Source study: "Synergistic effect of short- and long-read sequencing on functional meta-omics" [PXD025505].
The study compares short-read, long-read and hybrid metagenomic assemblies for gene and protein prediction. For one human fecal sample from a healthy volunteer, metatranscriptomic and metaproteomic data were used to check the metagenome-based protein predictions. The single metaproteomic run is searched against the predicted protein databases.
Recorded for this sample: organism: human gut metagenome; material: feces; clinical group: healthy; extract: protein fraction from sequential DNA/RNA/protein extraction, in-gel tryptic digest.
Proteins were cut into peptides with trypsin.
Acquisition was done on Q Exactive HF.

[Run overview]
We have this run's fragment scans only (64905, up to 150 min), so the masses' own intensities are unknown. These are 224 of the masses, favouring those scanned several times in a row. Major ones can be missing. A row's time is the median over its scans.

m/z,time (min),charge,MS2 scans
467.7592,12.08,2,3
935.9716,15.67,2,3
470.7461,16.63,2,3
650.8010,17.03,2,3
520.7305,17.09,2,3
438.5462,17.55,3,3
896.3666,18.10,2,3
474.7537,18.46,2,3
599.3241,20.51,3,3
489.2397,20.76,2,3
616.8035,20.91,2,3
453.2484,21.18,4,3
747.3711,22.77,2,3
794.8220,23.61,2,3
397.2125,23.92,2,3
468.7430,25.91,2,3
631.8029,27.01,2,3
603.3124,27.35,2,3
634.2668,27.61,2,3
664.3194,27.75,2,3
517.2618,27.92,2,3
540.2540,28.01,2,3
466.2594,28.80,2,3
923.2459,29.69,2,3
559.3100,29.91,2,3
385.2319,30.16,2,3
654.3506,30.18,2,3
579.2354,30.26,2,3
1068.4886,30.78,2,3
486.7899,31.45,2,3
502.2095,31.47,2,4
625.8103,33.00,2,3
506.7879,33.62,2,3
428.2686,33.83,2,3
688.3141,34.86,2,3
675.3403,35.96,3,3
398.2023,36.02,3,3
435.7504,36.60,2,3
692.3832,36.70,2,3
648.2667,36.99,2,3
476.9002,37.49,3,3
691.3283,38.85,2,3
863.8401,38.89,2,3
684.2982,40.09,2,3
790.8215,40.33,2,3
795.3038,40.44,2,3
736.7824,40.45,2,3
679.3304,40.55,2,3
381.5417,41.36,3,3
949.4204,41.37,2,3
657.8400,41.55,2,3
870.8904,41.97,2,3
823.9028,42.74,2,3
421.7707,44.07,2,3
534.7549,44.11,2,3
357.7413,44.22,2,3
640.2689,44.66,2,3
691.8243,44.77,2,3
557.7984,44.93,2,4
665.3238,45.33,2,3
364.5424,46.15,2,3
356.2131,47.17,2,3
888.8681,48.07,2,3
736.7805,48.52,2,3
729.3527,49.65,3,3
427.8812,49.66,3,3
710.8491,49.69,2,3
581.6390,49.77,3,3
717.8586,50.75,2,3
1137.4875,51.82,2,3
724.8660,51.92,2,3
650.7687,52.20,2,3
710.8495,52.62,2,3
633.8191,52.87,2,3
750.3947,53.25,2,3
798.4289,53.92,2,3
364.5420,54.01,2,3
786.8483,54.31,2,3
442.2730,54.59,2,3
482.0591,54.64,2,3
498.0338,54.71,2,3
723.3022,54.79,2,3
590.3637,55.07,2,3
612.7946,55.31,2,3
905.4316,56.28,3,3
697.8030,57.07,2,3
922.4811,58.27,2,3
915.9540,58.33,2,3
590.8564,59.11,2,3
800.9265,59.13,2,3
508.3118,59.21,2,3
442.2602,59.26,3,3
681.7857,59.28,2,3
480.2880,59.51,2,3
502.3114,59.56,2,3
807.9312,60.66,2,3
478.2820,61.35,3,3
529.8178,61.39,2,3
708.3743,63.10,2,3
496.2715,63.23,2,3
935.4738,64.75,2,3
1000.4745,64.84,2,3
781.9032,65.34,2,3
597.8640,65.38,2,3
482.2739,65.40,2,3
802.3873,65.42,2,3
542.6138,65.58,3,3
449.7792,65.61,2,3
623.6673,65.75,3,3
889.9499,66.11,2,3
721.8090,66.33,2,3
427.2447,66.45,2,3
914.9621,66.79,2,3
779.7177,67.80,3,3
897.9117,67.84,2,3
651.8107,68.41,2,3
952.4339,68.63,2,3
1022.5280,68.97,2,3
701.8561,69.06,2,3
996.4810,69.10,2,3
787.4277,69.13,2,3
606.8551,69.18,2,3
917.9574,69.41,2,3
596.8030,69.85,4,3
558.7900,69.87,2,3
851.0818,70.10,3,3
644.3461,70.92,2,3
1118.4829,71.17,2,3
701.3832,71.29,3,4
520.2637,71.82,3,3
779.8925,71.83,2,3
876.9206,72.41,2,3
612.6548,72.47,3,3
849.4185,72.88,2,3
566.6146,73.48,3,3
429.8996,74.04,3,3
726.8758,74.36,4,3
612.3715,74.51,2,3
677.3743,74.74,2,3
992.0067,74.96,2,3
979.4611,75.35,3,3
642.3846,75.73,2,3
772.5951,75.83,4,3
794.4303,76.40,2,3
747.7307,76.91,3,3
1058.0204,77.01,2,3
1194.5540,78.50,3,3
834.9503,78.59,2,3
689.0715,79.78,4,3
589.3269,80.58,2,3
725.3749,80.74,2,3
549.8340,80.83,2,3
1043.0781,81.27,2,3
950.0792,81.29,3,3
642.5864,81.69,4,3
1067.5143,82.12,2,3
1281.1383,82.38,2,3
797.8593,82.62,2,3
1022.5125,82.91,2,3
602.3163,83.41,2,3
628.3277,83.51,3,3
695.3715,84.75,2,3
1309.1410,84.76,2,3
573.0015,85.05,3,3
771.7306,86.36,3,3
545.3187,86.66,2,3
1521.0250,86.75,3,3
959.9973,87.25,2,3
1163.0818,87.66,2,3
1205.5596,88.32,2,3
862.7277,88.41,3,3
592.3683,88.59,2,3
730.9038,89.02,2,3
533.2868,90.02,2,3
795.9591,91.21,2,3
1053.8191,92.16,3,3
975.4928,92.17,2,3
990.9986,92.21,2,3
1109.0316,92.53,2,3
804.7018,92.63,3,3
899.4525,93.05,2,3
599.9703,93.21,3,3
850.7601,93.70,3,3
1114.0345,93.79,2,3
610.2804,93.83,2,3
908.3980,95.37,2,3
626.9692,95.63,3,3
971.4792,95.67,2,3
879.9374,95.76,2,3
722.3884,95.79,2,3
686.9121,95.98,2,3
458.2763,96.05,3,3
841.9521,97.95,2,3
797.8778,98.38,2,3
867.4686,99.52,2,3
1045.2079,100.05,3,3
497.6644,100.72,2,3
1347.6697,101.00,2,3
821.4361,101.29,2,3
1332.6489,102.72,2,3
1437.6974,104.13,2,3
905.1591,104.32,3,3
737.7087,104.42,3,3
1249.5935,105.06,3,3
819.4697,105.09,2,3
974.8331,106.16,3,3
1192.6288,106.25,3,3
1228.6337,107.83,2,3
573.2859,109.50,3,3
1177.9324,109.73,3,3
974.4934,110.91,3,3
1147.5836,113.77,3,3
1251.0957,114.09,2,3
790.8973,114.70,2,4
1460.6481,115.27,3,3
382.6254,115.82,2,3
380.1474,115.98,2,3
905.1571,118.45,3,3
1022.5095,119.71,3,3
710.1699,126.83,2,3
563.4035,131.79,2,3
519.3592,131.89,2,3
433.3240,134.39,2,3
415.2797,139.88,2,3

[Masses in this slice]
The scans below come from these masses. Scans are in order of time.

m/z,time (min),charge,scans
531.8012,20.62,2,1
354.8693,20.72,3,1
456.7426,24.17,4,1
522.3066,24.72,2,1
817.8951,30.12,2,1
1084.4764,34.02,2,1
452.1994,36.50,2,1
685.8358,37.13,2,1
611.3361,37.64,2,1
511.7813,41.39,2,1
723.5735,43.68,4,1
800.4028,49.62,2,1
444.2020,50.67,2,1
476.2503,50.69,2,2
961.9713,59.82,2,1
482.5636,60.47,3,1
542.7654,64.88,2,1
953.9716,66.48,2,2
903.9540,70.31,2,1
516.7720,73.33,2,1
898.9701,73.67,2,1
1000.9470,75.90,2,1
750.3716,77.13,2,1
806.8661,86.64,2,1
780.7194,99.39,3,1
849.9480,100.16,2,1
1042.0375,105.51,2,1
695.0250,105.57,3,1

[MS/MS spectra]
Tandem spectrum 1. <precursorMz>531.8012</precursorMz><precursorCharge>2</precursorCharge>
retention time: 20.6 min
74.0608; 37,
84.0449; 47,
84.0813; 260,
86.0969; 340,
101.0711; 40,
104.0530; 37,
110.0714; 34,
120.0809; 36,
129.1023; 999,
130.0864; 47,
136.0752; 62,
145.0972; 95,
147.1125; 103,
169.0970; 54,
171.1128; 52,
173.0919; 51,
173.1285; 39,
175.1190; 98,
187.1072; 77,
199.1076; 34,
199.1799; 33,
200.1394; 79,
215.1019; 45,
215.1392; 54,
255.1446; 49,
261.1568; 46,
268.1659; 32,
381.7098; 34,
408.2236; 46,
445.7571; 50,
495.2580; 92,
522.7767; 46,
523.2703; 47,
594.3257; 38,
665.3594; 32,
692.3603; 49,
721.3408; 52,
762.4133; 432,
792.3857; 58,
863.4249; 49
Proposed peptide: TAKPAVSFGGK - 99%
Peaks accounted for:
74.0608; 37 a1,
84.0449; 47 unknown,
84.0813; 260 immonium K-NH3,
86.0969; 340 unknown,
101.0711; 40 unknown,
104.0530; 37 unknown,
110.0714; 34 unknown,
120.0809; 36 immonium F,
129.1023; 999 y1-H2O,
130.0864; 47 y1-NH3,
136.0752; 62 unknown,
145.0972; 95 a2,
147.1125; 103 y1,
169.0970; 54 unknown,
171.1128; 52 unknown,
173.0919; 51 b2,
173.1285; 39 unknown,
175.1190; 98 unknown,
187.1072; 77 y2-NH3,
199.1076; 34 unknown,
199.1799; 33 unknown,
200.1394; 79 unknown,
215.1019; 45 unknown,
215.1392; 54 unknown,
255.1446; 49 unknown,
261.1568; 46 y3,
268.1659; 32 internal PAV,
381.7098; 34 y8^2,
408.2236; 46 y4,
445.7571; 50 y9^2,
495.2580; 92 y5,
522.7767; 46 unknown,
523.2703; 47 unknown,
594.3257; 38 y6,
665.3594; 32 y7,
692.3603; 49 unknown,
721.3408; 52 unknown,
762.4133; 432 y8,
792.3857; 58 unknown,
863.4249; 49 unknown

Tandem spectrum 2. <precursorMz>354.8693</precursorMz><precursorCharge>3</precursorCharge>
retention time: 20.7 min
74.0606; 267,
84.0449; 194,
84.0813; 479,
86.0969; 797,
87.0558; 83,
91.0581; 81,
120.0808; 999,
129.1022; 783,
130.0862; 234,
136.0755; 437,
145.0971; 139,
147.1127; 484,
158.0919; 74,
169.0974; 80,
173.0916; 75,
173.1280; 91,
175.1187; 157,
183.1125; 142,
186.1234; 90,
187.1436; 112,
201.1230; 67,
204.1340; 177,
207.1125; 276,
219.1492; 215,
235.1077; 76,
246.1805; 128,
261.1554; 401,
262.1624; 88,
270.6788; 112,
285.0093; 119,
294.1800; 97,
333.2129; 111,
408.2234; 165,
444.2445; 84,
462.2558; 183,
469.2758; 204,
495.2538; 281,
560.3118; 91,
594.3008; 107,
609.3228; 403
Same neutral mass as scan 1, at another charge and at about the same time. Shared peaks include scan 1's b2, y1, y3, y4 and y5.
Proposed peptide: TAKPAVSFGGK - 99%
Peaks accounted for:
74.0606; 267 y1^2,
84.0449; 194 unknown,
84.0813; 479 immonium K-NH3,
86.0969; 797 unknown,
87.0558; 83 unknown,
91.0581; 81 unknown,
120.0808; 999 immonium F,
129.1022; 783 y1-H2O,
130.0862; 234 y1-NH3,
136.0755; 437 unknown,
145.0971; 139 a2,
147.1127; 484 y1,
158.0919; 74 unknown,
169.0974; 80 unknown,
173.0916; 75 b2,
173.1280; 91 unknown,
175.1187; 157 unknown,
183.1125; 142 unknown,
186.1234; 90 y2-H2O,
187.1436; 112 unknown,
201.1230; 67 unknown,
204.1340; 177 y2,
207.1125; 276 unknown,
219.1492; 215 unknown,
235.1077; 76 unknown,
246.1805; 128 unknown,
261.1554; 401 y3,
262.1624; 88 unknown,
270.6788; 112 unknown,
285.0093; 119 unknown,
294.1800; 97 unknown,
333.2129; 111 unknown,
408.2234; 165 y4,
444.2445; 84 unknown,
462.2558; 183 unknown,
469.2758; 204 b5,
495.2538; 281 y5,
560.3118; 91 unknown,
594.3008; 107 unknown,
609.3228; 403 unknown

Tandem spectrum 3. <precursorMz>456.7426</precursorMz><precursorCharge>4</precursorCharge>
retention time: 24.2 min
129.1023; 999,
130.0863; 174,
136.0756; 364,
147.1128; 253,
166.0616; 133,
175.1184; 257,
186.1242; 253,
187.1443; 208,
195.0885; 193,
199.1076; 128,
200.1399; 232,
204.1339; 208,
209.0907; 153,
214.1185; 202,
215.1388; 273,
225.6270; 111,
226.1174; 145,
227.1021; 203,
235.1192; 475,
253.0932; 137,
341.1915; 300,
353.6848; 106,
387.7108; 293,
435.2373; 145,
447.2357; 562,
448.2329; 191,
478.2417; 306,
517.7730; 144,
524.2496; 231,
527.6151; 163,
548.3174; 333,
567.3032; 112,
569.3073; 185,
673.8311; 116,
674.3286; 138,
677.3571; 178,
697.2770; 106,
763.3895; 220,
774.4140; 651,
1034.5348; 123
Proposed peptide: not identified

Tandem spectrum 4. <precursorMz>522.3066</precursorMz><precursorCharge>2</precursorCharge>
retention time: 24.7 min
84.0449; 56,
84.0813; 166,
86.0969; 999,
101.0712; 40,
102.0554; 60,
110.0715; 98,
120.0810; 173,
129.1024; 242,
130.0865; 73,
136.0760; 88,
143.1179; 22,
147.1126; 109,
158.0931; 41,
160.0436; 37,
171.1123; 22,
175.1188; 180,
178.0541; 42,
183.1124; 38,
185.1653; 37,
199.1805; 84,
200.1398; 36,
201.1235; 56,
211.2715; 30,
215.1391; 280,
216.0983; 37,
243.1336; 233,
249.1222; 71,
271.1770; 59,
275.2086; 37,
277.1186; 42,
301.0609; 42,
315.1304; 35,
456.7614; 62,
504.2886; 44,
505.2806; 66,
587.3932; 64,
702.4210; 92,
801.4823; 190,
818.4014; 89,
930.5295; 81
Proposed peptide: IEVDAQLKK - 99%
Peaks accounted for:
84.0449; 56 immonium E-H2O,
84.0813; 166 immonium K-NH3,
86.0969; 999 immonium L/I,
101.0712; 40 immonium Q,
102.0554; 60 immonium E,
110.0715; 98 unknown,
120.0810; 173 unknown,
129.1024; 242 y1-H2O,
130.0865; 73 y1-NH3,
136.0760; 88 unknown,
143.1179; 22 unknown,
147.1126; 109 y1,
158.0931; 41 unknown,
160.0436; 37 unknown,
171.1123; 22 unknown,
175.1188; 180 unknown,
178.0541; 42 unknown,
183.1124; 38 unknown,
185.1653; 37 unknown,
199.1805; 84 unknown,
200.1398; 36 unknown,
201.1235; 56 unknown,
211.2715; 30 unknown,
215.1391; 280 a2,
216.0983; 37 unknown,
243.1336; 233 b2,
249.1222; 71 unknown,
271.1770; 59 unknown,
275.2086; 37 y2,
277.1186; 42 unknown,
301.0609; 42 unknown,
315.1304; 35 internal DAQ,
456.7614; 62 y8-H2O^2,
504.2886; 44 unknown,
505.2806; 66 unknown,
587.3932; 64 y5,
702.4210; 92 y6,
801.4823; 190 y7,
818.4014; 89 unknown,
930.5295; 81 y8

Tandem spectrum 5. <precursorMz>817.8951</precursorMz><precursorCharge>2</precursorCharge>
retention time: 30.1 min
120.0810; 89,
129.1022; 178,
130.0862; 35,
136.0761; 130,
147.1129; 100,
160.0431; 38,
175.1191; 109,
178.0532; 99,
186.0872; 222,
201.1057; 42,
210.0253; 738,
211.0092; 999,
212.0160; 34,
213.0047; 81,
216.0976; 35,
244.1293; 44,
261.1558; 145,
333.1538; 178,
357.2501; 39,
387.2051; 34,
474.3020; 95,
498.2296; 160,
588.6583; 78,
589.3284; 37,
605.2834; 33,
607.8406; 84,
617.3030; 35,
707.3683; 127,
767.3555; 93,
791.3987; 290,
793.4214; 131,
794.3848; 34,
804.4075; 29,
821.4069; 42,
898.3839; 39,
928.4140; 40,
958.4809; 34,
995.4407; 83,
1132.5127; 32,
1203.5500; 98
Proposed peptide: ANFVAC(pam)HNPSYVNK - 90%
Peaks accounted for:
120.0810; 89 immonium F,
129.1022; 178 y1-H2O,
130.0862; 35 y1-NH3,
136.0761; 130 immonium Y,
147.1129; 100 y1,
160.0431; 38 unknown,
175.1191; 109 unknown,
178.0532; 99 unknown,
186.0872; 222 b2,
201.1057; 42 unknown,
210.0253; 738 unknown,
211.0092; 999 unknown,
212.0160; 34 unknown,
213.0047; 81 unknown,
216.0976; 35 unknown,
244.1293; 44 y2-NH3,
261.1558; 145 y2,
333.1538; 178 b3,
357.2501; 39 unknown,
387.2051; 34 unknown,
474.3020; 95 unknown,
498.2296; 160 unknown,
588.6583; 78 unknown,
589.3284; 37 unknown,
605.2834; 33 unknown,
607.8406; 84 unknown,
617.3030; 35 unknown,
707.3683; 127 y6,
767.3555; 93 unknown,
791.3987; 290 unknown,
793.4214; 131 unknown,
794.3848; 34 unknown,
804.4075; 29 unknown,
821.4069; 42 y7,
898.3839; 39 unknown,
928.4140; 40 b8,
958.4809; 34 y8,
995.4407; 83 unknown,
1132.5127; 32 y9,
1203.5500; 98 y10

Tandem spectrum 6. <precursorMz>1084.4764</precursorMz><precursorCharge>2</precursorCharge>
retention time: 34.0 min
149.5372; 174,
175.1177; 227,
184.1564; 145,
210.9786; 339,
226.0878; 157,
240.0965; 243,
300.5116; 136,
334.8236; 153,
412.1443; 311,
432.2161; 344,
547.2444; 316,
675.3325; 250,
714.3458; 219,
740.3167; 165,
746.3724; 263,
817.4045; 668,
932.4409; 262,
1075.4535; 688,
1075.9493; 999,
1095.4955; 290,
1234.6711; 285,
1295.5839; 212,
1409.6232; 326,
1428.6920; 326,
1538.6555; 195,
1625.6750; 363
Proposed peptide: EQGDLSENAEYDAAKDEQR - 99%
Peaks accounted for:
149.5372; 174 unknown,
175.1177; 227 y1,
184.1564; 145 unknown,
210.9786; 339 unknown,
226.0878; 157 unknown,
240.0965; 243 b2-H2O,
300.5116; 136 unknown,
334.8236; 153 unknown,
412.1443; 311 b4-H2O,
432.2161; 344 y3,
547.2444; 316 y4,
675.3325; 250 y5,
714.3458; 219 unknown,
740.3167; 165 unknown,
746.3724; 263 y6,
817.4045; 668 y7,
932.4409; 262 y8,
1075.4535; 688 p-H2O^2,
1075.9493; 999 p-NH3^2,
1095.4955; 290 y9,
1234.6711; 285 unknown,
1295.5839; 212 y11,
1409.6232; 326 y12,
1428.6920; 326 unknown,
1538.6555; 195 y13,
1625.6750; 363 y14

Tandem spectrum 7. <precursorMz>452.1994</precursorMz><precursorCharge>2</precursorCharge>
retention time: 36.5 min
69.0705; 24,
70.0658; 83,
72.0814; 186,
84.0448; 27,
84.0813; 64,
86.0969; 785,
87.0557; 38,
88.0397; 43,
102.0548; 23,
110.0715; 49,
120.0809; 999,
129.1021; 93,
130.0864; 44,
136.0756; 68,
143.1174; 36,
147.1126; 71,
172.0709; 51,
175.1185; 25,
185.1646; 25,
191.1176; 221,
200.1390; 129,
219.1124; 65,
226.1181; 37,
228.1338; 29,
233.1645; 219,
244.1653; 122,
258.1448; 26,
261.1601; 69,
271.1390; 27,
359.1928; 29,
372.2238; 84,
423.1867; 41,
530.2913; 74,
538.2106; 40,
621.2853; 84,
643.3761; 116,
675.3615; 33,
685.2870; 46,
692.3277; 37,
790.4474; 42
Proposed peptide: FAFDM(ox)EK - 99%
Peaks accounted for:
69.0705; 24 unknown,
70.0658; 83 unknown,
72.0814; 186 unknown,
84.0448; 27 immonium E-H2O,
84.0813; 64 immonium K-NH3,
86.0969; 785 unknown,
87.0557; 38 unknown,
88.0397; 43 immonium D,
102.0548; 23 immonium E,
110.0715; 49 unknown,
120.0809; 999 immonium F,
129.1021; 93 y1-H2O,
130.0864; 44 y1-NH3,
136.0756; 68 unknown,
143.1174; 36 unknown,
147.1126; 71 y1,
172.0709; 51 unknown,
175.1185; 25 unknown,
185.1646; 25 unknown,
191.1176; 221 a2,
200.1390; 129 unknown,
219.1124; 65 b2,
226.1181; 37 unknown,
228.1338; 29 unknown,
233.1645; 219 unknown,
244.1653; 122 unknown,
258.1448; 26 y2-H2O,
261.1601; 69 unknown,
271.1390; 27 unknown,
359.1928; 29 y3-CH4SO,
372.2238; 84 unknown,
423.1867; 41 y3,
530.2913; 74 unknown,
538.2106; 40 y4,
621.2853; 84 y5-CH4SO,
643.3761; 116 unknown,
675.3615; 33 unknown,
685.2870; 46 y5,
692.3277; 37 y6-CH4SO,
790.4474; 42 unknown

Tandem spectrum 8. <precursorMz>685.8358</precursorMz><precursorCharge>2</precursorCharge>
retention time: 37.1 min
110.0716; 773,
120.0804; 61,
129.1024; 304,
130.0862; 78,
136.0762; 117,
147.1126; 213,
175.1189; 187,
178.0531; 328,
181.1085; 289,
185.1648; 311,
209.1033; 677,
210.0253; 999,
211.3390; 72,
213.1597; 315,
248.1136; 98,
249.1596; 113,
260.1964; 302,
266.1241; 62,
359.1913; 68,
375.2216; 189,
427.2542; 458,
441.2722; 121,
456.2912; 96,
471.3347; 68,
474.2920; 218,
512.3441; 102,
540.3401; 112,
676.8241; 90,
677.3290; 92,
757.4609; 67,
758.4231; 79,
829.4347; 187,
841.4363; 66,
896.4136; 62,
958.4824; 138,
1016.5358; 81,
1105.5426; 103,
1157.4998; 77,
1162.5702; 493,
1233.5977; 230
Proposed peptide: HAGFEGGQMPLAR - 99%
Peaks accounted for:
110.0716; 773 immonium H,
120.0804; 61 immonium F,
129.1024; 304 unknown,
130.0862; 78 unknown,
136.0762; 117 unknown,
147.1126; 213 unknown,
175.1189; 187 y1,
178.0531; 328 unknown,
181.1085; 289 a2,
185.1648; 311 unknown,
209.1033; 677 b2,
210.0253; 999 unknown,
211.3390; 72 unknown,
213.1597; 315 unknown,
248.1136; 98 b3-H2O,
249.1596; 113 unknown,
260.1964; 302 unknown,
266.1241; 62 b3,
359.1913; 68 unknown,
375.2216; 189 unknown,
427.2542; 458 unknown,
441.2722; 121 unknown,
456.2912; 96 y4,
471.3347; 68 unknown,
474.2920; 218 unknown,
512.3441; 102 unknown,
540.3401; 112 unknown,
676.8241; 90 p-H2O^2,
677.3290; 92 p-NH3^2,
757.4609; 67 unknown,
758.4231; 79 unknown,
829.4347; 187 y8,
841.4363; 66 unknown,
896.4136; 62 unknown,
958.4824; 138 y9,
1016.5358; 81 unknown,
1105.5426; 103 y10,
1157.4998; 77 unknown,
1162.5702; 493 y11,
1233.5977; 230 y12

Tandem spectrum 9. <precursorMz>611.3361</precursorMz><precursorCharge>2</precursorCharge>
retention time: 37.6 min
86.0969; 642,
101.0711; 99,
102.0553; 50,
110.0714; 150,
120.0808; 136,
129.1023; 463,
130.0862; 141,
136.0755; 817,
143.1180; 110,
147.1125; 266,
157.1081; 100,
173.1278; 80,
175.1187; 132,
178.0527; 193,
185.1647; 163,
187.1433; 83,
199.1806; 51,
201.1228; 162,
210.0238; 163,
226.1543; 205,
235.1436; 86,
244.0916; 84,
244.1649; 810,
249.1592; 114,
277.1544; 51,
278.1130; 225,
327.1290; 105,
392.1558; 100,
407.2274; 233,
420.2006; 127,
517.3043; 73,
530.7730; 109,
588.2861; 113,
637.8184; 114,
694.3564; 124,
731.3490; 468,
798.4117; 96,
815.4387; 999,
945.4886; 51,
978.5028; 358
Proposed peptide: RPVFVTDYPK - 90%
Peaks accounted for:
86.0969; 642 unknown,
101.0711; 99 unknown,
102.0553; 50 unknown,
110.0714; 150 unknown,
120.0808; 136 immonium F,
129.1023; 463 y1-H2O,
130.0862; 141 y1-NH3,
136.0755; 817 immonium Y,
143.1180; 110 unknown,
147.1125; 266 y1,
157.1081; 100 unknown,
173.1278; 80 internal VT-CO,
175.1187; 132 unknown,
178.0527; 193 unknown,
185.1647; 163 unknown,
187.1433; 83 unknown,
199.1806; 51 unknown,
201.1228; 162 internal VT,
210.0238; 163 unknown,
226.1543; 205 y2-H2O,
235.1436; 86 unknown,
244.0916; 84 unknown,
244.1649; 810 y2,
249.1592; 114 unknown,
277.1544; 51 unknown,
278.1130; 225 unknown,
327.1290; 105 unknown,
392.1558; 100 unknown,
407.2274; 233 y3,
420.2006; 127 unknown,
517.3043; 73 unknown,
530.7730; 109 unknown,
588.2861; 113 unknown,
637.8184; 114 unknown,
694.3564; 124 unknown,
731.3490; 468 unknown,
798.4117; 96 b7-NH3,
815.4387; 999 b7,
945.4886; 51 unknown,
978.5028; 358 b8

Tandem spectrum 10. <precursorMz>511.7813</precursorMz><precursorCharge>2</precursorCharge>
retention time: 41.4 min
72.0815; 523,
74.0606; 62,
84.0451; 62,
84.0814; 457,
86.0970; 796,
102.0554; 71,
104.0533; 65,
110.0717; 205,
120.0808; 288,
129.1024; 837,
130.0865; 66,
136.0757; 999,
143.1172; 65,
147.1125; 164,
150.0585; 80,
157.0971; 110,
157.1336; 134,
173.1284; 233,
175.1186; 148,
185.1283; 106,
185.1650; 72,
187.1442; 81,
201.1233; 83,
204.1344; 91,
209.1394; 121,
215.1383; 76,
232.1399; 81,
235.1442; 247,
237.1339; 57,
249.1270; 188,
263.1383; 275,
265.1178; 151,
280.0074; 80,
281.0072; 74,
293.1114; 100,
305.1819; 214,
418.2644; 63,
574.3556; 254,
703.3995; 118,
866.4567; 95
Proposed peptide: GVYEGVLTGK - 99%
Peaks accounted for:
72.0815; 523 immonium V,
74.0606; 62 immonium T,
84.0451; 62 immonium E-H2O,
84.0814; 457 immonium K-NH3,
86.0970; 796 immonium L/I,
102.0554; 71 immonium E,
104.0533; 65 unknown,
110.0717; 205 unknown,
120.0808; 288 unknown,
129.1024; 837 a2,
130.0865; 66 y1-NH3,
136.0757; 999 immonium Y,
143.1172; 65 unknown,
147.1125; 164 y1,
150.0585; 80 unknown,
157.0971; 110 b2,
157.1336; 134 unknown,
173.1284; 233 unknown,
175.1186; 148 unknown,
185.1283; 106 unknown,
185.1650; 72 unknown,
187.1442; 81 internal LT-CO,
201.1233; 83 unknown,
204.1344; 91 y2,
209.1394; 121 unknown,
215.1383; 76 internal LT,
232.1399; 81 unknown,
235.1442; 247 internal VY-CO,
237.1339; 57 unknown,
249.1270; 188 unknown,
263.1383; 275 internal VY,
265.1178; 151 internal YE-CO,
280.0074; 80 unknown,
281.0072; 74 unknown,
293.1114; 100 internal YE,
305.1819; 214 y3,
418.2644; 63 y4,
574.3556; 254 y6,
703.3995; 118 y7,
866.4567; 95 y8

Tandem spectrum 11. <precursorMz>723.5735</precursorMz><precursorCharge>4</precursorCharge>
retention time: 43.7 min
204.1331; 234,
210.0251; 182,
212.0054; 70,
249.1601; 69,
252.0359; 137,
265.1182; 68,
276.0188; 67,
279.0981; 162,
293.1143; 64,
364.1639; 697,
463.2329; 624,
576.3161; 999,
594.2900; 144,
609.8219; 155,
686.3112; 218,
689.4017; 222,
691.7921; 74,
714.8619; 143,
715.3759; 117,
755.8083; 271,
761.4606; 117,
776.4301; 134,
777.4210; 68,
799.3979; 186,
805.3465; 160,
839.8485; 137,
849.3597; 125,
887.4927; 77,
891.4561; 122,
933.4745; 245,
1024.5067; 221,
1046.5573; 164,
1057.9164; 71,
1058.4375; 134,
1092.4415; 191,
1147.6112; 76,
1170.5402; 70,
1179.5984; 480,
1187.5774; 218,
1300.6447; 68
Proposed peptide: no peptide assigned

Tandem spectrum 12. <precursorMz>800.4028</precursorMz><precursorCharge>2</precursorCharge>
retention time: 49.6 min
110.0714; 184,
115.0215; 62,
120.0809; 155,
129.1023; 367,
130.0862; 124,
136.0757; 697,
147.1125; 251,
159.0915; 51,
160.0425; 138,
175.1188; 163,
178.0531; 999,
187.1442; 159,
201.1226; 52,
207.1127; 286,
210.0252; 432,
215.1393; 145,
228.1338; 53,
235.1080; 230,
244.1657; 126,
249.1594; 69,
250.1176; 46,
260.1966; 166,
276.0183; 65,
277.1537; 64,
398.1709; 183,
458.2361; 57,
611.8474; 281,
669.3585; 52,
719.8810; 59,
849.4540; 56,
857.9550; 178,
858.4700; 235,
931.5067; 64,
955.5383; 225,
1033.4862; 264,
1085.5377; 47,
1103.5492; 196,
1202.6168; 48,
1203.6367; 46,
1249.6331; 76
Proposed peptide: no confident match

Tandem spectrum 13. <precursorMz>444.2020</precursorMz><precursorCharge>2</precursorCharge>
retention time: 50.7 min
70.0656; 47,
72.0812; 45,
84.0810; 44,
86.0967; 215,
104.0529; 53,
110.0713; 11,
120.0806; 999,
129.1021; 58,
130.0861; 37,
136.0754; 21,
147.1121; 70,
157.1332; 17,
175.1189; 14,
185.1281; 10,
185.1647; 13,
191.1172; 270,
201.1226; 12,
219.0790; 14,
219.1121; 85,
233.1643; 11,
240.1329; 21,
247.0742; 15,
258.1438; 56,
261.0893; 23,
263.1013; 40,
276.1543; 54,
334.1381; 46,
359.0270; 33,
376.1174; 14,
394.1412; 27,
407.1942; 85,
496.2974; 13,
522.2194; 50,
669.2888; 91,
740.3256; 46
Against scan 7, the neutral mass is about 15.99 Da lighter. Recurring here: that scan's b2 and y1. Shifted by that mass: scan 7's y3 to 407.19, y4 to 522.22, y5 to 669.29.
Proposed peptide: FAFDMEK - 99%
Peaks accounted for:
70.0656; 47 unknown,
72.0812; 45 unknown,
84.0810; 44 immonium K-NH3,
86.0967; 215 unknown,
104.0529; 53 immonium M,
110.0713; 11 unknown,
120.0806; 999 immonium F,
129.1021; 58 y1-H2O,
130.0861; 37 y1-NH3,
136.0754; 21 unknown,
147.1121; 70 y1,
157.1332; 17 unknown,
175.1189; 14 unknown,
185.1281; 10 unknown,
185.1647; 13 unknown,
191.1172; 270 a2,
201.1226; 12 unknown,
219.0790; 14 internal DM-CO,
219.1121; 85 b2,
233.1643; 11 unknown,
240.1329; 21 unknown,
247.0742; 15 internal DM,
258.1438; 56 y2-H2O,
261.0893; 23 internal ME,
263.1013; 40 internal FD,
276.1543; 54 y2,
334.1381; 46 internal AFD,
359.0270; 33 unknown,
376.1174; 14 internal DME,
394.1412; 27 internal FDM,
407.1942; 85 y3,
496.2974; 13 unknown,
522.2194; 50 y4,
669.2888; 91 y5,
740.3256; 46 y6

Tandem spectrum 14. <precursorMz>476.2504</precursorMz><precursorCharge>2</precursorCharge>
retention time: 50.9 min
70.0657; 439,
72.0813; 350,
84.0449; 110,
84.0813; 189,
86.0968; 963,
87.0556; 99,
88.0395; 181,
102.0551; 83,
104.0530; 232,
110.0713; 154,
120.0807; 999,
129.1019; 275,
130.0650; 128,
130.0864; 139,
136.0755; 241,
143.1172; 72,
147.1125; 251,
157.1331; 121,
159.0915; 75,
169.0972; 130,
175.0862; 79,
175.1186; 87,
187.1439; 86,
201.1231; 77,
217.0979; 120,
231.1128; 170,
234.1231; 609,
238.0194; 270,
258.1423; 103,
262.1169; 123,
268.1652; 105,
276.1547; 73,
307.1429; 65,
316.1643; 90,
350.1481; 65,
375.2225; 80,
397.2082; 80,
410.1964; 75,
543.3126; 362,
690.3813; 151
Proposed peptide: NFFPAVEK - 99%
Peaks accounted for:
70.0657; 439 immonium P,
72.0813; 350 immonium V,
84.0449; 110 immonium E-H2O,
84.0813; 189 immonium K-NH3,
86.0968; 963 unknown,
87.0556; 99 a1,
88.0395; 181 unknown,
102.0551; 83 immonium E,
104.0530; 232 unknown,
110.0713; 154 unknown,
120.0807; 999 immonium F,
129.1019; 275 y1-H2O,
130.0650; 128 unknown,
130.0864; 139 y1-NH3,
136.0755; 241 unknown,
143.1172; 72 unknown,
147.1125; 251 y1,
157.1331; 121 unknown,
159.0915; 75 unknown,
169.0972; 130 internal PA,
175.0862; 79 unknown,
175.1186; 87 unknown,
187.1439; 86 unknown,
201.1231; 77 unknown,
217.0979; 120 unknown,
231.1128; 170 unknown,
234.1231; 609 a2,
238.0194; 270 unknown,
258.1423; 103 y2-H2O,
262.1169; 123 b2,
268.1652; 105 internal PAV,
276.1547; 73 y2,
307.1429; 65 unknown,
316.1643; 90 internal FPA,
350.1481; 65 unknown,
375.2225; 80 y3,
397.2082; 80 internal PAVE,
410.1964; 75 unknown,
543.3126; 362 y5,
690.3813; 151 y6

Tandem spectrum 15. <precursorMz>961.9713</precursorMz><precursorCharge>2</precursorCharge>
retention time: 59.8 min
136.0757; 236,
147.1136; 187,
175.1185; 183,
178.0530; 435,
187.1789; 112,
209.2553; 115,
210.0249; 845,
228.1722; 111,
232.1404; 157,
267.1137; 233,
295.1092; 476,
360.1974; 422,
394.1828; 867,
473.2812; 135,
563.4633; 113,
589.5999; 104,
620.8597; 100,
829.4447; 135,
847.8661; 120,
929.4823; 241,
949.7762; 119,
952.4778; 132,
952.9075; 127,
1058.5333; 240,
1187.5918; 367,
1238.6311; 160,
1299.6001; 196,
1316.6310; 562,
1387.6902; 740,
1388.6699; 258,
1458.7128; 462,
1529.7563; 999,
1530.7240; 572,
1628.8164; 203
Proposed peptide: M(ox)FVAAAEETQENLIQGR - 99%
Peaks accounted for:
136.0757; 236 unknown,
147.1136; 187 unknown,
175.1185; 183 y1,
178.0530; 435 unknown,
187.1789; 112 unknown,
209.2553; 115 unknown,
210.0249; 845 unknown,
228.1722; 111 unknown,
232.1404; 157 y2,
267.1137; 233 a2,
295.1092; 476 b2,
360.1974; 422 y3,
394.1828; 867 b3,
473.2812; 135 y4,
563.4633; 113 unknown,
589.5999; 104 unknown,
620.8597; 100 unknown,
829.4447; 135 y7,
847.8661; 120 unknown,
929.4823; 241 unknown,
949.7762; 119 unknown,
952.4778; 132 unknown,
952.9075; 127 unknown,
1058.5333; 240 unknown,
1187.5918; 367 y10,
1238.6311; 160 unknown,
1299.6001; 196 y11-NH3,
1316.6310; 562 y11,
1387.6902; 740 y12,
1388.6699; 258 unknown,
1458.7128; 462 y13,
1529.7563; 999 y14,
1530.7240; 572 unknown,
1628.8164; 203 y15

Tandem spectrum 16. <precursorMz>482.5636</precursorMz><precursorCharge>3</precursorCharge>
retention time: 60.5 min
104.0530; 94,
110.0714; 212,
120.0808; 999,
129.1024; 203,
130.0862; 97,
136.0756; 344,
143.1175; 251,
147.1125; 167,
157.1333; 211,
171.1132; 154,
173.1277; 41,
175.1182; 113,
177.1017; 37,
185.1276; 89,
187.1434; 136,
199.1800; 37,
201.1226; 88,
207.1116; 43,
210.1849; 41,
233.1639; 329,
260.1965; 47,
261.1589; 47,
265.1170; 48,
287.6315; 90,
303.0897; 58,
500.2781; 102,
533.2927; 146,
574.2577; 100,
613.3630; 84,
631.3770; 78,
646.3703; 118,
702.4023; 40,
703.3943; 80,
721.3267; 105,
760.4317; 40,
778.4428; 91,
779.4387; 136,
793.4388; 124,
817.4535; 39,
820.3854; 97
Proposed peptide: TPTYYVFHMMR - 90%
Peaks accounted for:
104.0530; 94 immonium M,
110.0714; 212 immonium H,
120.0808; 999 immonium F,
129.1024; 203 unknown,
130.0862; 97 unknown,
136.0756; 344 immonium Y,
143.1175; 251 unknown,
147.1125; 167 unknown,
157.1333; 211 unknown,
171.1132; 154 a2,
173.1277; 41 unknown,
175.1182; 113 y1,
177.1017; 37 unknown,
185.1276; 89 unknown,
187.1434; 136 unknown,
199.1800; 37 unknown,
201.1226; 88 unknown,
207.1116; 43 unknown,
210.1849; 41 unknown,
233.1639; 329 unknown,
260.1965; 47 unknown,
261.1589; 47 unknown,
265.1170; 48 internal TY,
287.6315; 90 y4^2,
303.0897; 58 unknown,
500.2781; 102 unknown,
533.2927; 146 unknown,
574.2577; 100 y4,
613.3630; 84 unknown,
631.3770; 78 unknown,
646.3703; 118 unknown,
702.4023; 40 unknown,
703.3943; 80 unknown,
721.3267; 105 y5,
760.4317; 40 unknown,
778.4428; 91 unknown,
779.4387; 136 unknown,
793.4388; 124 unknown,
817.4535; 39 unknown,
820.3854; 97 y6

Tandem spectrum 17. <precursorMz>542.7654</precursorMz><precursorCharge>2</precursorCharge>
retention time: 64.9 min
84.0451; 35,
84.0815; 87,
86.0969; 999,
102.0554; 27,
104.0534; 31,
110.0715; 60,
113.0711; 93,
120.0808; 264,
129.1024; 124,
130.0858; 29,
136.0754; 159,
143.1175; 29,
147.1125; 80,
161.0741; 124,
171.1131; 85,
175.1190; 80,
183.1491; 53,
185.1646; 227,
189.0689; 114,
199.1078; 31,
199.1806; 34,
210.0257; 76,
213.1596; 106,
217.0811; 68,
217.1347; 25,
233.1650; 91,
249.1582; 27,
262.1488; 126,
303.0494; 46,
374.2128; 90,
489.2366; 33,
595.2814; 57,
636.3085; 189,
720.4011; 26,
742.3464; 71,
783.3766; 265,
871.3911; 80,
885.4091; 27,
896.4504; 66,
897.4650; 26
Proposed peptide: GMIFFDQAR - 95%
Peaks accounted for:
84.0451; 35 immonium Q-NH3,
84.0815; 87 unknown,
86.0969; 999 immonium L/I,
102.0554; 27 unknown,
104.0534; 31 immonium M,
110.0715; 60 unknown,
113.0711; 93 unknown,
120.0808; 264 immonium F,
129.1024; 124 unknown,
130.0858; 29 unknown,
136.0754; 159 unknown,
143.1175; 29 unknown,
147.1125; 80 unknown,
161.0741; 124 a2,
171.1131; 85 unknown,
175.1190; 80 y1,
183.1491; 53 unknown,
185.1646; 227 unknown,
189.0689; 114 b2,
199.1078; 31 unknown,
199.1806; 34 unknown,
210.0257; 76 unknown,
213.1596; 106 unknown,
217.0811; 68 unknown,
217.1347; 25 unknown,
233.1650; 91 unknown,
249.1582; 27 unknown,
262.1488; 126 unknown,
303.0494; 46 unknown,
374.2128; 90 y3,
489.2366; 33 y4,
595.2814; 57 unknown,
636.3085; 189 y5,
720.4011; 26 unknown,
742.3464; 71 unknown,
783.3766; 265 y6,
871.3911; 80 unknown,
885.4091; 27 unknown,
896.4504; 66 y7,
897.4650; 26 unknown

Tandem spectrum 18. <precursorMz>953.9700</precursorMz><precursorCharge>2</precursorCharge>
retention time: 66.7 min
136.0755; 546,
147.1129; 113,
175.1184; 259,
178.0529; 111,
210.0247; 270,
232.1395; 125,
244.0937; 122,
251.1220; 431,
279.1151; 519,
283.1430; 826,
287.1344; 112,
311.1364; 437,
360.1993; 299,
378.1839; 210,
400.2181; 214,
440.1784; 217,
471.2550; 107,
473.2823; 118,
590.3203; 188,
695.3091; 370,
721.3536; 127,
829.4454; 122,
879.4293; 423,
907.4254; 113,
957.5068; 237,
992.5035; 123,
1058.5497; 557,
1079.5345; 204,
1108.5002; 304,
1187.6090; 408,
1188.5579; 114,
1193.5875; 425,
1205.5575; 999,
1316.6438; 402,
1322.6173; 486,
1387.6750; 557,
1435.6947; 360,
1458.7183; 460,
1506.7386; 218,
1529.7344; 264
Relative to scan 15, the neutral mass is about 16.00 Da lighter. The peaks in common include that scan's y3, y4, y7, y10, y11, y12, y13 and y14. Shifted by that mass: scan 15's b2 to 279.12, b3 to 378.18.
Proposed peptide: MFVAAAEETQENLIQGR - 99%
Peaks accounted for:
136.0755; 546 unknown,
147.1129; 113 unknown,
175.1184; 259 y1,
178.0529; 111 unknown,
210.0247; 270 unknown,
232.1395; 125 y2,
244.0937; 122 internal EN,
251.1220; 431 a2,
279.1151; 519 b2,
283.1430; 826 unknown,
287.1344; 112 unknown,
311.1364; 437 unknown,
360.1993; 299 y3,
378.1839; 210 b3,
400.2181; 214 unknown,
440.1784; 217 unknown,
471.2550; 107 unknown,
473.2823; 118 y4,
590.3203; 188 unknown,
695.3091; 370 unknown,
721.3536; 127 y13-NH3^2,
829.4454; 122 y7,
879.4293; 423 y16-H2O^2,
907.4254; 113 unknown,
957.5068; 237 y8,
992.5035; 123 unknown,
1058.5497; 557 y9,
1079.5345; 204 unknown,
1108.5002; 304 unknown,
1187.6090; 408 y10,
1188.5579; 114 unknown,
1193.5875; 425 unknown,
1205.5575; 999 unknown,
1316.6438; 402 y11,
1322.6173; 486 unknown,
1387.6750; 557 y12,
1435.6947; 360 unknown,
1458.7183; 460 y13,
1506.7386; 218 unknown,
1529.7344; 264 y14

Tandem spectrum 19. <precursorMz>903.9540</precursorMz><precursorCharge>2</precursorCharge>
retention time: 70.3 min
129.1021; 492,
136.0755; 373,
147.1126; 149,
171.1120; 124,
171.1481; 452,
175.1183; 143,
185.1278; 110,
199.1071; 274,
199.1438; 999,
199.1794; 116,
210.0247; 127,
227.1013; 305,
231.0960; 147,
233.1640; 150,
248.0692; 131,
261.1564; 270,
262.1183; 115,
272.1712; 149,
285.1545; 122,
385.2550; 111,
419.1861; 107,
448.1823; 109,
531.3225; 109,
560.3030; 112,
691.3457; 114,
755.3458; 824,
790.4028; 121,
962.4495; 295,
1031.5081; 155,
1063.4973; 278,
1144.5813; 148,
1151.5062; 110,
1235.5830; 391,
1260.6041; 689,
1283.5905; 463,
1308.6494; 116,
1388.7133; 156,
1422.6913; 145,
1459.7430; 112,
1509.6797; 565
Proposed peptide: VVVPEGYTGDVMGELNK - 99%
Peaks accounted for:
129.1021; 492 y1-H2O,
136.0755; 373 immonium Y,
147.1126; 149 y1,
171.1120; 124 unknown,
171.1481; 452 a2,
175.1183; 143 unknown,
185.1278; 110 unknown,
199.1071; 274 internal PE-CO,
199.1438; 999 b2,
199.1794; 116 unknown,
210.0247; 127 unknown,
227.1013; 305 internal PE,
231.0960; 147 unknown,
233.1640; 150 unknown,
248.0692; 131 unknown,
261.1564; 270 y2,
262.1183; 115 unknown,
272.1712; 149 unknown,
285.1545; 122 unknown,
385.2550; 111 unknown,
419.1861; 107 unknown,
448.1823; 109 unknown,
531.3225; 109 unknown,
560.3030; 112 y5,
691.3457; 114 y6,
755.3458; 824 y14^2,
790.4028; 121 y7,
962.4495; 295 y9,
1031.5081; 155 unknown,
1063.4973; 278 y10,
1144.5813; 148 unknown,
1151.5062; 110 unknown,
1235.5830; 391 unknown,
1260.6041; 689 unknown,
1283.5905; 463 y12,
1308.6494; 116 unknown,
1388.7133; 156 unknown,
1422.6913; 145 unknown,
1459.7430; 112 unknown,
1509.6797; 565 y14

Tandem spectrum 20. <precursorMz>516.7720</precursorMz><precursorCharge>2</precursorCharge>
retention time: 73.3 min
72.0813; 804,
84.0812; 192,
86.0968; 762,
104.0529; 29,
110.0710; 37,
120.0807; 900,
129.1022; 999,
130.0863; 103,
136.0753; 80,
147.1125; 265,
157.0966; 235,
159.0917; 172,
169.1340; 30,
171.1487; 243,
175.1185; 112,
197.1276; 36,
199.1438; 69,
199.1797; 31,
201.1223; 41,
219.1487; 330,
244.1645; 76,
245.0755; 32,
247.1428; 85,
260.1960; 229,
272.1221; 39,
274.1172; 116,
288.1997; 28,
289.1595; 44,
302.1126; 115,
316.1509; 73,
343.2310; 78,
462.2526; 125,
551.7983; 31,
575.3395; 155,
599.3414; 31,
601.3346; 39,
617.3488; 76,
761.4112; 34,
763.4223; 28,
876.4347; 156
Proposed peptide: GVDWLSDLK - 99%
Peaks accounted for:
72.0813; 804 immonium V,
84.0812; 192 immonium K-NH3,
86.0968; 762 immonium L/I,
104.0529; 29 unknown,
110.0710; 37 unknown,
120.0807; 900 unknown,
129.1022; 999 a2,
130.0863; 103 y1-NH3,
136.0753; 80 unknown,
147.1125; 265 y1,
157.0966; 235 b2,
159.0917; 172 immonium W,
169.1340; 30 unknown,
171.1487; 243 unknown,
175.1185; 112 unknown,
197.1276; 36 unknown,
199.1438; 69 unknown,
199.1797; 31 unknown,
201.1223; 41 internal LS,
219.1487; 330 unknown,
244.1645; 76 unknown,
245.0755; 32 unknown,
247.1428; 85 unknown,
260.1960; 229 y2,
272.1221; 39 b3,
274.1172; 116 internal DW-CO,
288.1997; 28 unknown,
289.1595; 44 unknown,
302.1126; 115 internal DW,
316.1509; 73 internal LSD,
343.2310; 78 unknown,
462.2526; 125 y4,
551.7983; 31 unknown,
575.3395; 155 y5,
599.3414; 31 unknown,
601.3346; 39 unknown,
617.3488; 76 unknown,
761.4112; 34 y6,
763.4223; 28 unknown,
876.4347; 156 y7

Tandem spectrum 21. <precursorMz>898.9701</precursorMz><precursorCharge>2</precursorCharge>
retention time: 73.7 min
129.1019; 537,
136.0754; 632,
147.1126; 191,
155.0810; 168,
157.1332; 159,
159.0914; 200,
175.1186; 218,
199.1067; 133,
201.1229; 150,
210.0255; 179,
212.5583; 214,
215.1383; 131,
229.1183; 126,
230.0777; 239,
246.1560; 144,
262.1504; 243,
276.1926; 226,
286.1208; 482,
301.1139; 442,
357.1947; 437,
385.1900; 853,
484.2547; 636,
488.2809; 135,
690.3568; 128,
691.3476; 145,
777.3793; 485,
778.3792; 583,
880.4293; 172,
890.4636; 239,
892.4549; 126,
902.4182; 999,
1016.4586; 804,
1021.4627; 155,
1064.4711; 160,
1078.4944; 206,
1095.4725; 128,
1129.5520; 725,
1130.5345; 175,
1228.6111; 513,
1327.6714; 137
Proposed peptide: AIPGMVVINPSDDIEAR - 90%
Peaks accounted for:
129.1019; 537 unknown,
136.0754; 632 unknown,
147.1126; 191 unknown,
155.0810; 168 unknown,
157.1332; 159 a2,
159.0914; 200 unknown,
175.1186; 218 y1,
199.1067; 133 unknown,
201.1229; 150 unknown,
210.0255; 179 unknown,
212.5583; 214 unknown,
215.1383; 131 unknown,
229.1183; 126 unknown,
230.0777; 239 unknown,
246.1560; 144 y2,
262.1504; 243 unknown,
276.1926; 226 unknown,
286.1208; 482 internal PGM,
301.1139; 442 unknown,
357.1947; 437 unknown,
385.1900; 853 internal PGMV,
484.2547; 636 internal PGMVV,
488.2809; 135 y4,
690.3568; 128 unknown,
691.3476; 145 unknown,
777.3793; 485 unknown,
778.3792; 583 unknown,
880.4293; 172 unknown,
890.4636; 239 unknown,
892.4549; 126 unknown,
902.4182; 999 y8,
1016.4586; 804 y9,
1021.4627; 155 unknown,
1064.4711; 160 unknown,
1078.4944; 206 unknown,
1095.4725; 128 unknown,
1129.5520; 725 y10,
1130.5345; 175 unknown,
1228.6111; 513 y11,
1327.6714; 137 y12

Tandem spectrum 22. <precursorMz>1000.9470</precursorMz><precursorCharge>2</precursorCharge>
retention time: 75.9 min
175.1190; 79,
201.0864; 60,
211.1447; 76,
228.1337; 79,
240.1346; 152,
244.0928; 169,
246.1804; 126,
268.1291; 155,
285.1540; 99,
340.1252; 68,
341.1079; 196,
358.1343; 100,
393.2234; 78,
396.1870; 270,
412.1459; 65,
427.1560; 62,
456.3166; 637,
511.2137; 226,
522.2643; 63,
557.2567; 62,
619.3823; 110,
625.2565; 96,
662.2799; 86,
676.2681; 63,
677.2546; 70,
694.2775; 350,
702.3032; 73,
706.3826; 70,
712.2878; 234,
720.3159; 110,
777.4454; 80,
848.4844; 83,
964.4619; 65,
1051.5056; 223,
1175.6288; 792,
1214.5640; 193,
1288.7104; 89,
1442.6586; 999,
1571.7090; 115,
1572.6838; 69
Proposed peptide: ANDGAEPMYSEEALEAFR at M+1 - 98%
Peaks accounted for:
175.1190; 79 y1,
201.0864; 60 unknown,
211.1447; 76 unknown,
228.1337; 79 unknown,
240.1346; 152 unknown,
244.0928; 169 internal DGA,
246.1804; 126 unknown,
268.1291; 155 unknown,
285.1540; 99 unknown,
340.1252; 68 b4-H2O,
341.1079; 196 b4-NH3,
358.1343; 100 b4,
393.2234; 78 y3,
396.1870; 270 unknown,
412.1459; 65 b5-NH3,
427.1560; 62 unknown,
456.3166; 637 unknown,
511.2137; 226 unknown,
522.2643; 63 y4,
557.2567; 62 unknown,
619.3823; 110 unknown,
625.2565; 96 unknown,
662.2799; 86 unknown,
676.2681; 63 unknown,
677.2546; 70 unknown,
694.2775; 350 unknown,
702.3032; 73 unknown,
706.3826; 70 y6,
712.2878; 234 unknown,
720.3159; 110 unknown,
777.4454; 80 unknown,
848.4844; 83 unknown,
964.4619; 65 y8,
1051.5056; 223 y9,
1175.6288; 792 unknown,
1214.5640; 193 y10,
1288.7104; 89 unknown,
1442.6586; 999 y12,
1571.7090; 115 y13,
1572.6838; 69 unknown

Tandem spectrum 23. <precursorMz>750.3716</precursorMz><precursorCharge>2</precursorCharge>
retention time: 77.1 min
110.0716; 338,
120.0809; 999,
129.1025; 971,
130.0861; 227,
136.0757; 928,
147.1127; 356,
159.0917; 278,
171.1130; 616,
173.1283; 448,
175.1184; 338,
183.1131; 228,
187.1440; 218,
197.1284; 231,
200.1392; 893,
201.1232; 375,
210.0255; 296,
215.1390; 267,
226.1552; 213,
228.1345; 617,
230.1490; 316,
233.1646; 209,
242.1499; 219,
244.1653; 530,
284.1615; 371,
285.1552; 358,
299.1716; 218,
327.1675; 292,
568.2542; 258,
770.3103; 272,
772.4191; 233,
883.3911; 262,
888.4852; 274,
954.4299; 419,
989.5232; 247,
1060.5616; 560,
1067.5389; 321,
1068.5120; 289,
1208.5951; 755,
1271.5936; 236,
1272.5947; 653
Proposed peptide: NIGFIALSDGGC(cam)FK at M+1 - 99%
Peaks accounted for:
110.0716; 338 unknown,
120.0809; 999 immonium F,
129.1025; 971 y1-H2O,
130.0861; 227 y1-NH3,
136.0757; 928 unknown,
147.1127; 356 y1,
159.0917; 278 unknown,
171.1130; 616 unknown,
173.1283; 448 unknown,
175.1184; 338 unknown,
183.1131; 228 unknown,
187.1440; 218 unknown,
197.1284; 231 unknown,
200.1392; 893 a2,
201.1232; 375 unknown,
210.0255; 296 unknown,
215.1390; 267 unknown,
226.1552; 213 unknown,
228.1345; 617 b2,
230.1490; 316 unknown,
233.1646; 209 unknown,
242.1499; 219 unknown,
244.1653; 530 unknown,
284.1615; 371 unknown,
285.1552; 358 b3,
299.1716; 218 unknown,
327.1675; 292 unknown,
568.2542; 258 y5,
770.3103; 272 y7,
772.4191; 233 unknown,
883.3911; 262 y8,
888.4852; 274 unknown,
954.4299; 419 y9,
989.5232; 247 unknown,
1060.5616; 560 unknown,
1067.5389; 321 unknown,
1068.5120; 289 unknown,
1208.5951; 755 unknown,
1271.5936; 236 y12,
1272.5947; 653 y12 13C

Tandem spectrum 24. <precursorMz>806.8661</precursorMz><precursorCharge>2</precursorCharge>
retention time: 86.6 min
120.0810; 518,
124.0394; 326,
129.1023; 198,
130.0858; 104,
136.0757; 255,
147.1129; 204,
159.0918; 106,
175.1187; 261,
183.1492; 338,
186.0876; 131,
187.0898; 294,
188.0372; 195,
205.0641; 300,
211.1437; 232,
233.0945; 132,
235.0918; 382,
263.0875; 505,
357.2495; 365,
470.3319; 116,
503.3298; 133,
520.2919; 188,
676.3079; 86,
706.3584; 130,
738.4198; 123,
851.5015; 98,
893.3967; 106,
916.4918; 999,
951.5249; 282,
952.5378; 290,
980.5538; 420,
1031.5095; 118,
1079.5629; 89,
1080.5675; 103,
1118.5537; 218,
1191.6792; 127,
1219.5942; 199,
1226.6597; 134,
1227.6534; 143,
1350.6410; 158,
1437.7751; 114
Proposed peptide: MMMTSDPIADMLTR - 99%
Peaks accounted for:
120.0810; 518 unknown,
124.0394; 326 unknown,
129.1023; 198 unknown,
130.0858; 104 unknown,
136.0757; 255 unknown,
147.1129; 204 unknown,
159.0918; 106 unknown,
175.1187; 261 y1,
183.1492; 338 unknown,
186.0876; 131 unknown,
187.0898; 294 unknown,
188.0372; 195 unknown,
205.0641; 300 unknown,
211.1437; 232 unknown,
233.0945; 132 unknown,
235.0918; 382 a2,
263.0875; 505 b2,
357.2495; 365 unknown,
470.3319; 116 unknown,
503.3298; 133 unknown,
520.2919; 188 y4,
676.3079; 86 unknown,
706.3584; 130 y6,
738.4198; 123 unknown,
851.5015; 98 unknown,
893.3967; 106 unknown,
916.4918; 999 y8,
951.5249; 282 unknown,
952.5378; 290 unknown,
980.5538; 420 unknown,
1031.5095; 118 y9,
1079.5629; 89 unknown,
1080.5675; 103 unknown,
1118.5537; 218 y10,
1191.6792; 127 unknown,
1219.5942; 199 y11,
1226.6597; 134 unknown,
1227.6534; 143 unknown,
1350.6410; 158 y12,
1437.7751; 114 unknown

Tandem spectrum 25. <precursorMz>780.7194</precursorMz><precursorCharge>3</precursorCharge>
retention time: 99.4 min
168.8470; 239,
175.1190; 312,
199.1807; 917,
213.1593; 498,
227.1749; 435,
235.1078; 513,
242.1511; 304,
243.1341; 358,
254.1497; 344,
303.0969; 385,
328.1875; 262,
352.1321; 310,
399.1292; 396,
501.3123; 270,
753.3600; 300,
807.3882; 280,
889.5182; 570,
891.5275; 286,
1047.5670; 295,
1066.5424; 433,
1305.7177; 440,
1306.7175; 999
Proposed peptide: unknown

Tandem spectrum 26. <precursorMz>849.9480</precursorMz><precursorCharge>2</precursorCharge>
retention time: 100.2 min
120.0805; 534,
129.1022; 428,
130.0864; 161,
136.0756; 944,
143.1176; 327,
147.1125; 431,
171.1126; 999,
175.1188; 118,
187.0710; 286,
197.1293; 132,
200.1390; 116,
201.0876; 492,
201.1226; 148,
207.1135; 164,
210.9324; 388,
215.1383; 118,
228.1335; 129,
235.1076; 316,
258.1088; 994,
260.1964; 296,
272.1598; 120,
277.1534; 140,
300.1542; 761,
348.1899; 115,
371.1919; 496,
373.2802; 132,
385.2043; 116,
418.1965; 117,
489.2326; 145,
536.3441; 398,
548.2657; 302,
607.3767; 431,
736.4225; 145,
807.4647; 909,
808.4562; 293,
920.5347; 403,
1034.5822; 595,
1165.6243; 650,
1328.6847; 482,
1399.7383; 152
Proposed peptide: LGEAYMNLAEAYLLK - 90%
Peaks accounted for:
120.0805; 534 unknown,
129.1022; 428 y1-H2O,
130.0864; 161 y1-NH3,
136.0756; 944 immonium Y,
143.1176; 327 a2,
147.1125; 431 y1,
171.1126; 999 b2,
175.1188; 118 unknown,
187.0710; 286 internal GE,
197.1293; 132 unknown,
200.1390; 116 internal NL-CO,
201.0876; 492 internal EA,
201.1226; 148 unknown,
207.1135; 164 internal AY-CO,
210.9324; 388 unknown,
215.1383; 118 unknown,
228.1335; 129 internal NL,
235.1076; 316 internal AY,
258.1088; 994 internal GEA,
260.1964; 296 y2,
272.1598; 120 a3,
277.1534; 140 internal YL,
300.1542; 761 b3,
348.1899; 115 internal AYL,
371.1919; 496 b4,
373.2802; 132 y3,
385.2043; 116 internal LAEA,
418.1965; 117 unknown,
489.2326; 145 unknown,
536.3441; 398 y4,
548.2657; 302 unknown,
607.3767; 431 y5,
736.4225; 145 y6,
807.4647; 909 y7,
808.4562; 293 unknown,
920.5347; 403 y8,
1034.5822; 595 y9,
1165.6243; 650 y10,
1328.6847; 482 y11,
1399.7383; 152 y12

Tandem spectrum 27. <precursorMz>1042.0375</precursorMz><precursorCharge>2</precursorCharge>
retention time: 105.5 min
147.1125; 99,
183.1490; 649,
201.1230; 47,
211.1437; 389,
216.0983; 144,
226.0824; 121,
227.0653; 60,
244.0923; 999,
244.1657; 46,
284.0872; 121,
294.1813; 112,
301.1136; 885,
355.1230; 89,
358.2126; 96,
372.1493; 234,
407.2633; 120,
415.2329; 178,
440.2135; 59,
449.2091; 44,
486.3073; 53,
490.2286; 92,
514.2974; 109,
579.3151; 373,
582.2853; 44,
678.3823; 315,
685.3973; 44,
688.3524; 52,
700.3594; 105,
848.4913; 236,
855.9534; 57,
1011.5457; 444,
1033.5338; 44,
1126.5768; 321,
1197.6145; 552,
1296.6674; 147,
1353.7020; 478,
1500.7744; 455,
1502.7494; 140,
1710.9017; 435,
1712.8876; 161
Proposed peptide: NEGAPIFGVADYGIVGDLFK at M+1 - 99%
Peaks accounted for:
147.1125; 99 y1,
183.1490; 649 internal PI-CO,
201.1230; 47 unknown,
211.1437; 389 internal PI,
216.0983; 144 a2,
226.0824; 121 b2-H2O,
227.0653; 60 b2-NH3,
244.0923; 999 b2,
244.1657; 46 unknown,
284.0872; 121 b3-NH3,
294.1813; 112 y2,
301.1136; 885 b3,
355.1230; 89 b4-NH3,
358.2126; 96 internal PIF,
372.1493; 234 b4,
407.2633; 120 y3,
415.2329; 178 internal PIFG,
440.2135; 59 unknown,
449.2091; 44 unknown,
486.3073; 53 unknown,
490.2286; 92 unknown,
514.2974; 109 internal PIFGV,
579.3151; 373 y5,
582.2853; 44 b6,
678.3823; 315 y6,
685.3973; 44 unknown,
688.3524; 52 unknown,
700.3594; 105 unknown,
848.4913; 236 y8,
855.9534; 57 y16^2,
1011.5457; 444 y9,
1033.5338; 44 unknown,
1126.5768; 321 y10,
1197.6145; 552 y11,
1296.6674; 147 y12,
1353.7020; 478 y13,
1500.7744; 455 y14,
1502.7494; 140 unknown,
1710.9017; 435 y16,
1712.8876; 161 unknown

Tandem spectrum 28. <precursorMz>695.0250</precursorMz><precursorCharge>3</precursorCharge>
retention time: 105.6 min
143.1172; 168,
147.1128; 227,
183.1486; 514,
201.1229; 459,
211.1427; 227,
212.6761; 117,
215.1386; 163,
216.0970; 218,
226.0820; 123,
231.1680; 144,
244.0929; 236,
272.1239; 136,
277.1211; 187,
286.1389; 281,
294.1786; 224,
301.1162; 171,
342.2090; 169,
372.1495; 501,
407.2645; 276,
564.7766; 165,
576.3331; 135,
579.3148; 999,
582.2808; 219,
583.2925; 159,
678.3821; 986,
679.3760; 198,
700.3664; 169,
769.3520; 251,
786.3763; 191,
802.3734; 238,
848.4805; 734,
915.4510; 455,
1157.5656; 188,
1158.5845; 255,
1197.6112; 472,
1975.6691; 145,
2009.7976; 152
Proposed peptide: NEGAPIFGVADYGIVGDLFK at M+1 - 99%
Peaks accounted for:
143.1172; 168 unknown,
147.1128; 227 y1,
183.1486; 514 internal PI-CO,
201.1229; 459 unknown,
211.1427; 227 internal PI,
212.6761; 117 unknown,
215.1386; 163 unknown,
216.0970; 218 a2,
226.0820; 123 b2-H2O,
231.1680; 144 unknown,
244.0929; 236 b2,
272.1239; 136 internal VGD,
277.1211; 187 unknown,
286.1389; 281 internal VAD,
294.1786; 224 y2,
301.1162; 171 b3,
342.2090; 169 unknown,
372.1495; 501 b4,
407.2645; 276 y3,
564.7766; 165 unknown,
576.3331; 135 unknown,
579.3148; 999 y5,
582.2808; 219 b6,
583.2925; 159 unknown,
678.3821; 986 y6,
679.3760; 198 unknown,
700.3664; 169 unknown,
769.3520; 251 b8-NH3,
786.3763; 191 b8,
802.3734; 238 unknown,
848.4805; 734 y8,
915.4510; 455 unknown,
1157.5656; 188 unknown,
1158.5845; 255 unknown,
1197.6112; 472 y11,
1975.6691; 145 unknown,
2009.7976; 152 unknown

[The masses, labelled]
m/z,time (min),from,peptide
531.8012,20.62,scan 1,TAKPAVSFGGK
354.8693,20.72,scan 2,TAKPAVSFGGK
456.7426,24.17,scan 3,unassigned
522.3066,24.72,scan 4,IEVDAQLKK
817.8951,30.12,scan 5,ANFVAC(pam)HNPSYVNK
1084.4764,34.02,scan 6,EQGDLSENAEYDAAKDEQR
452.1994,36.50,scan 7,FAFDM(ox)EK
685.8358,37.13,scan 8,HAGFEGGQMPLAR
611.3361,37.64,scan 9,RPVFVTDYPK
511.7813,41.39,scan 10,GVYEGVLTGK
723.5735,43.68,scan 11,unassigned
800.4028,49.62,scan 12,unassigned
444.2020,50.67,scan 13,FAFDMEK
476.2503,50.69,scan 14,NFFPAVEK
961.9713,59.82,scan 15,M(ox)FVAAAEETQENLIQGR
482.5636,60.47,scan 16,TPTYYVFHMMR
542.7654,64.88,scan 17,GMIFFDQAR
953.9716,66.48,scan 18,MFVAAAEETQENLIQGR
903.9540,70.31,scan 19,VVVPEGYTGDVMGELNK
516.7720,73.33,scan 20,GVDWLSDLK
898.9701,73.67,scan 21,AIPGMVVINPSDDIEAR
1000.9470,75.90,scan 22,ANDGAEPMYSEEALEAFR at M+1
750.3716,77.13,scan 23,NIGFIALSDGGC(cam)FK at M+1
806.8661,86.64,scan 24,MMMTSDPIADMLTR
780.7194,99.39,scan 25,unassigned
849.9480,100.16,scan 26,LGEAYMNLAEAYLLK
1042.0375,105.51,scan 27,NEGAPIFGVADYGIVGDLFK at M+1
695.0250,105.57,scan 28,NEGAPIFGVADYGIVGDLFK at M+1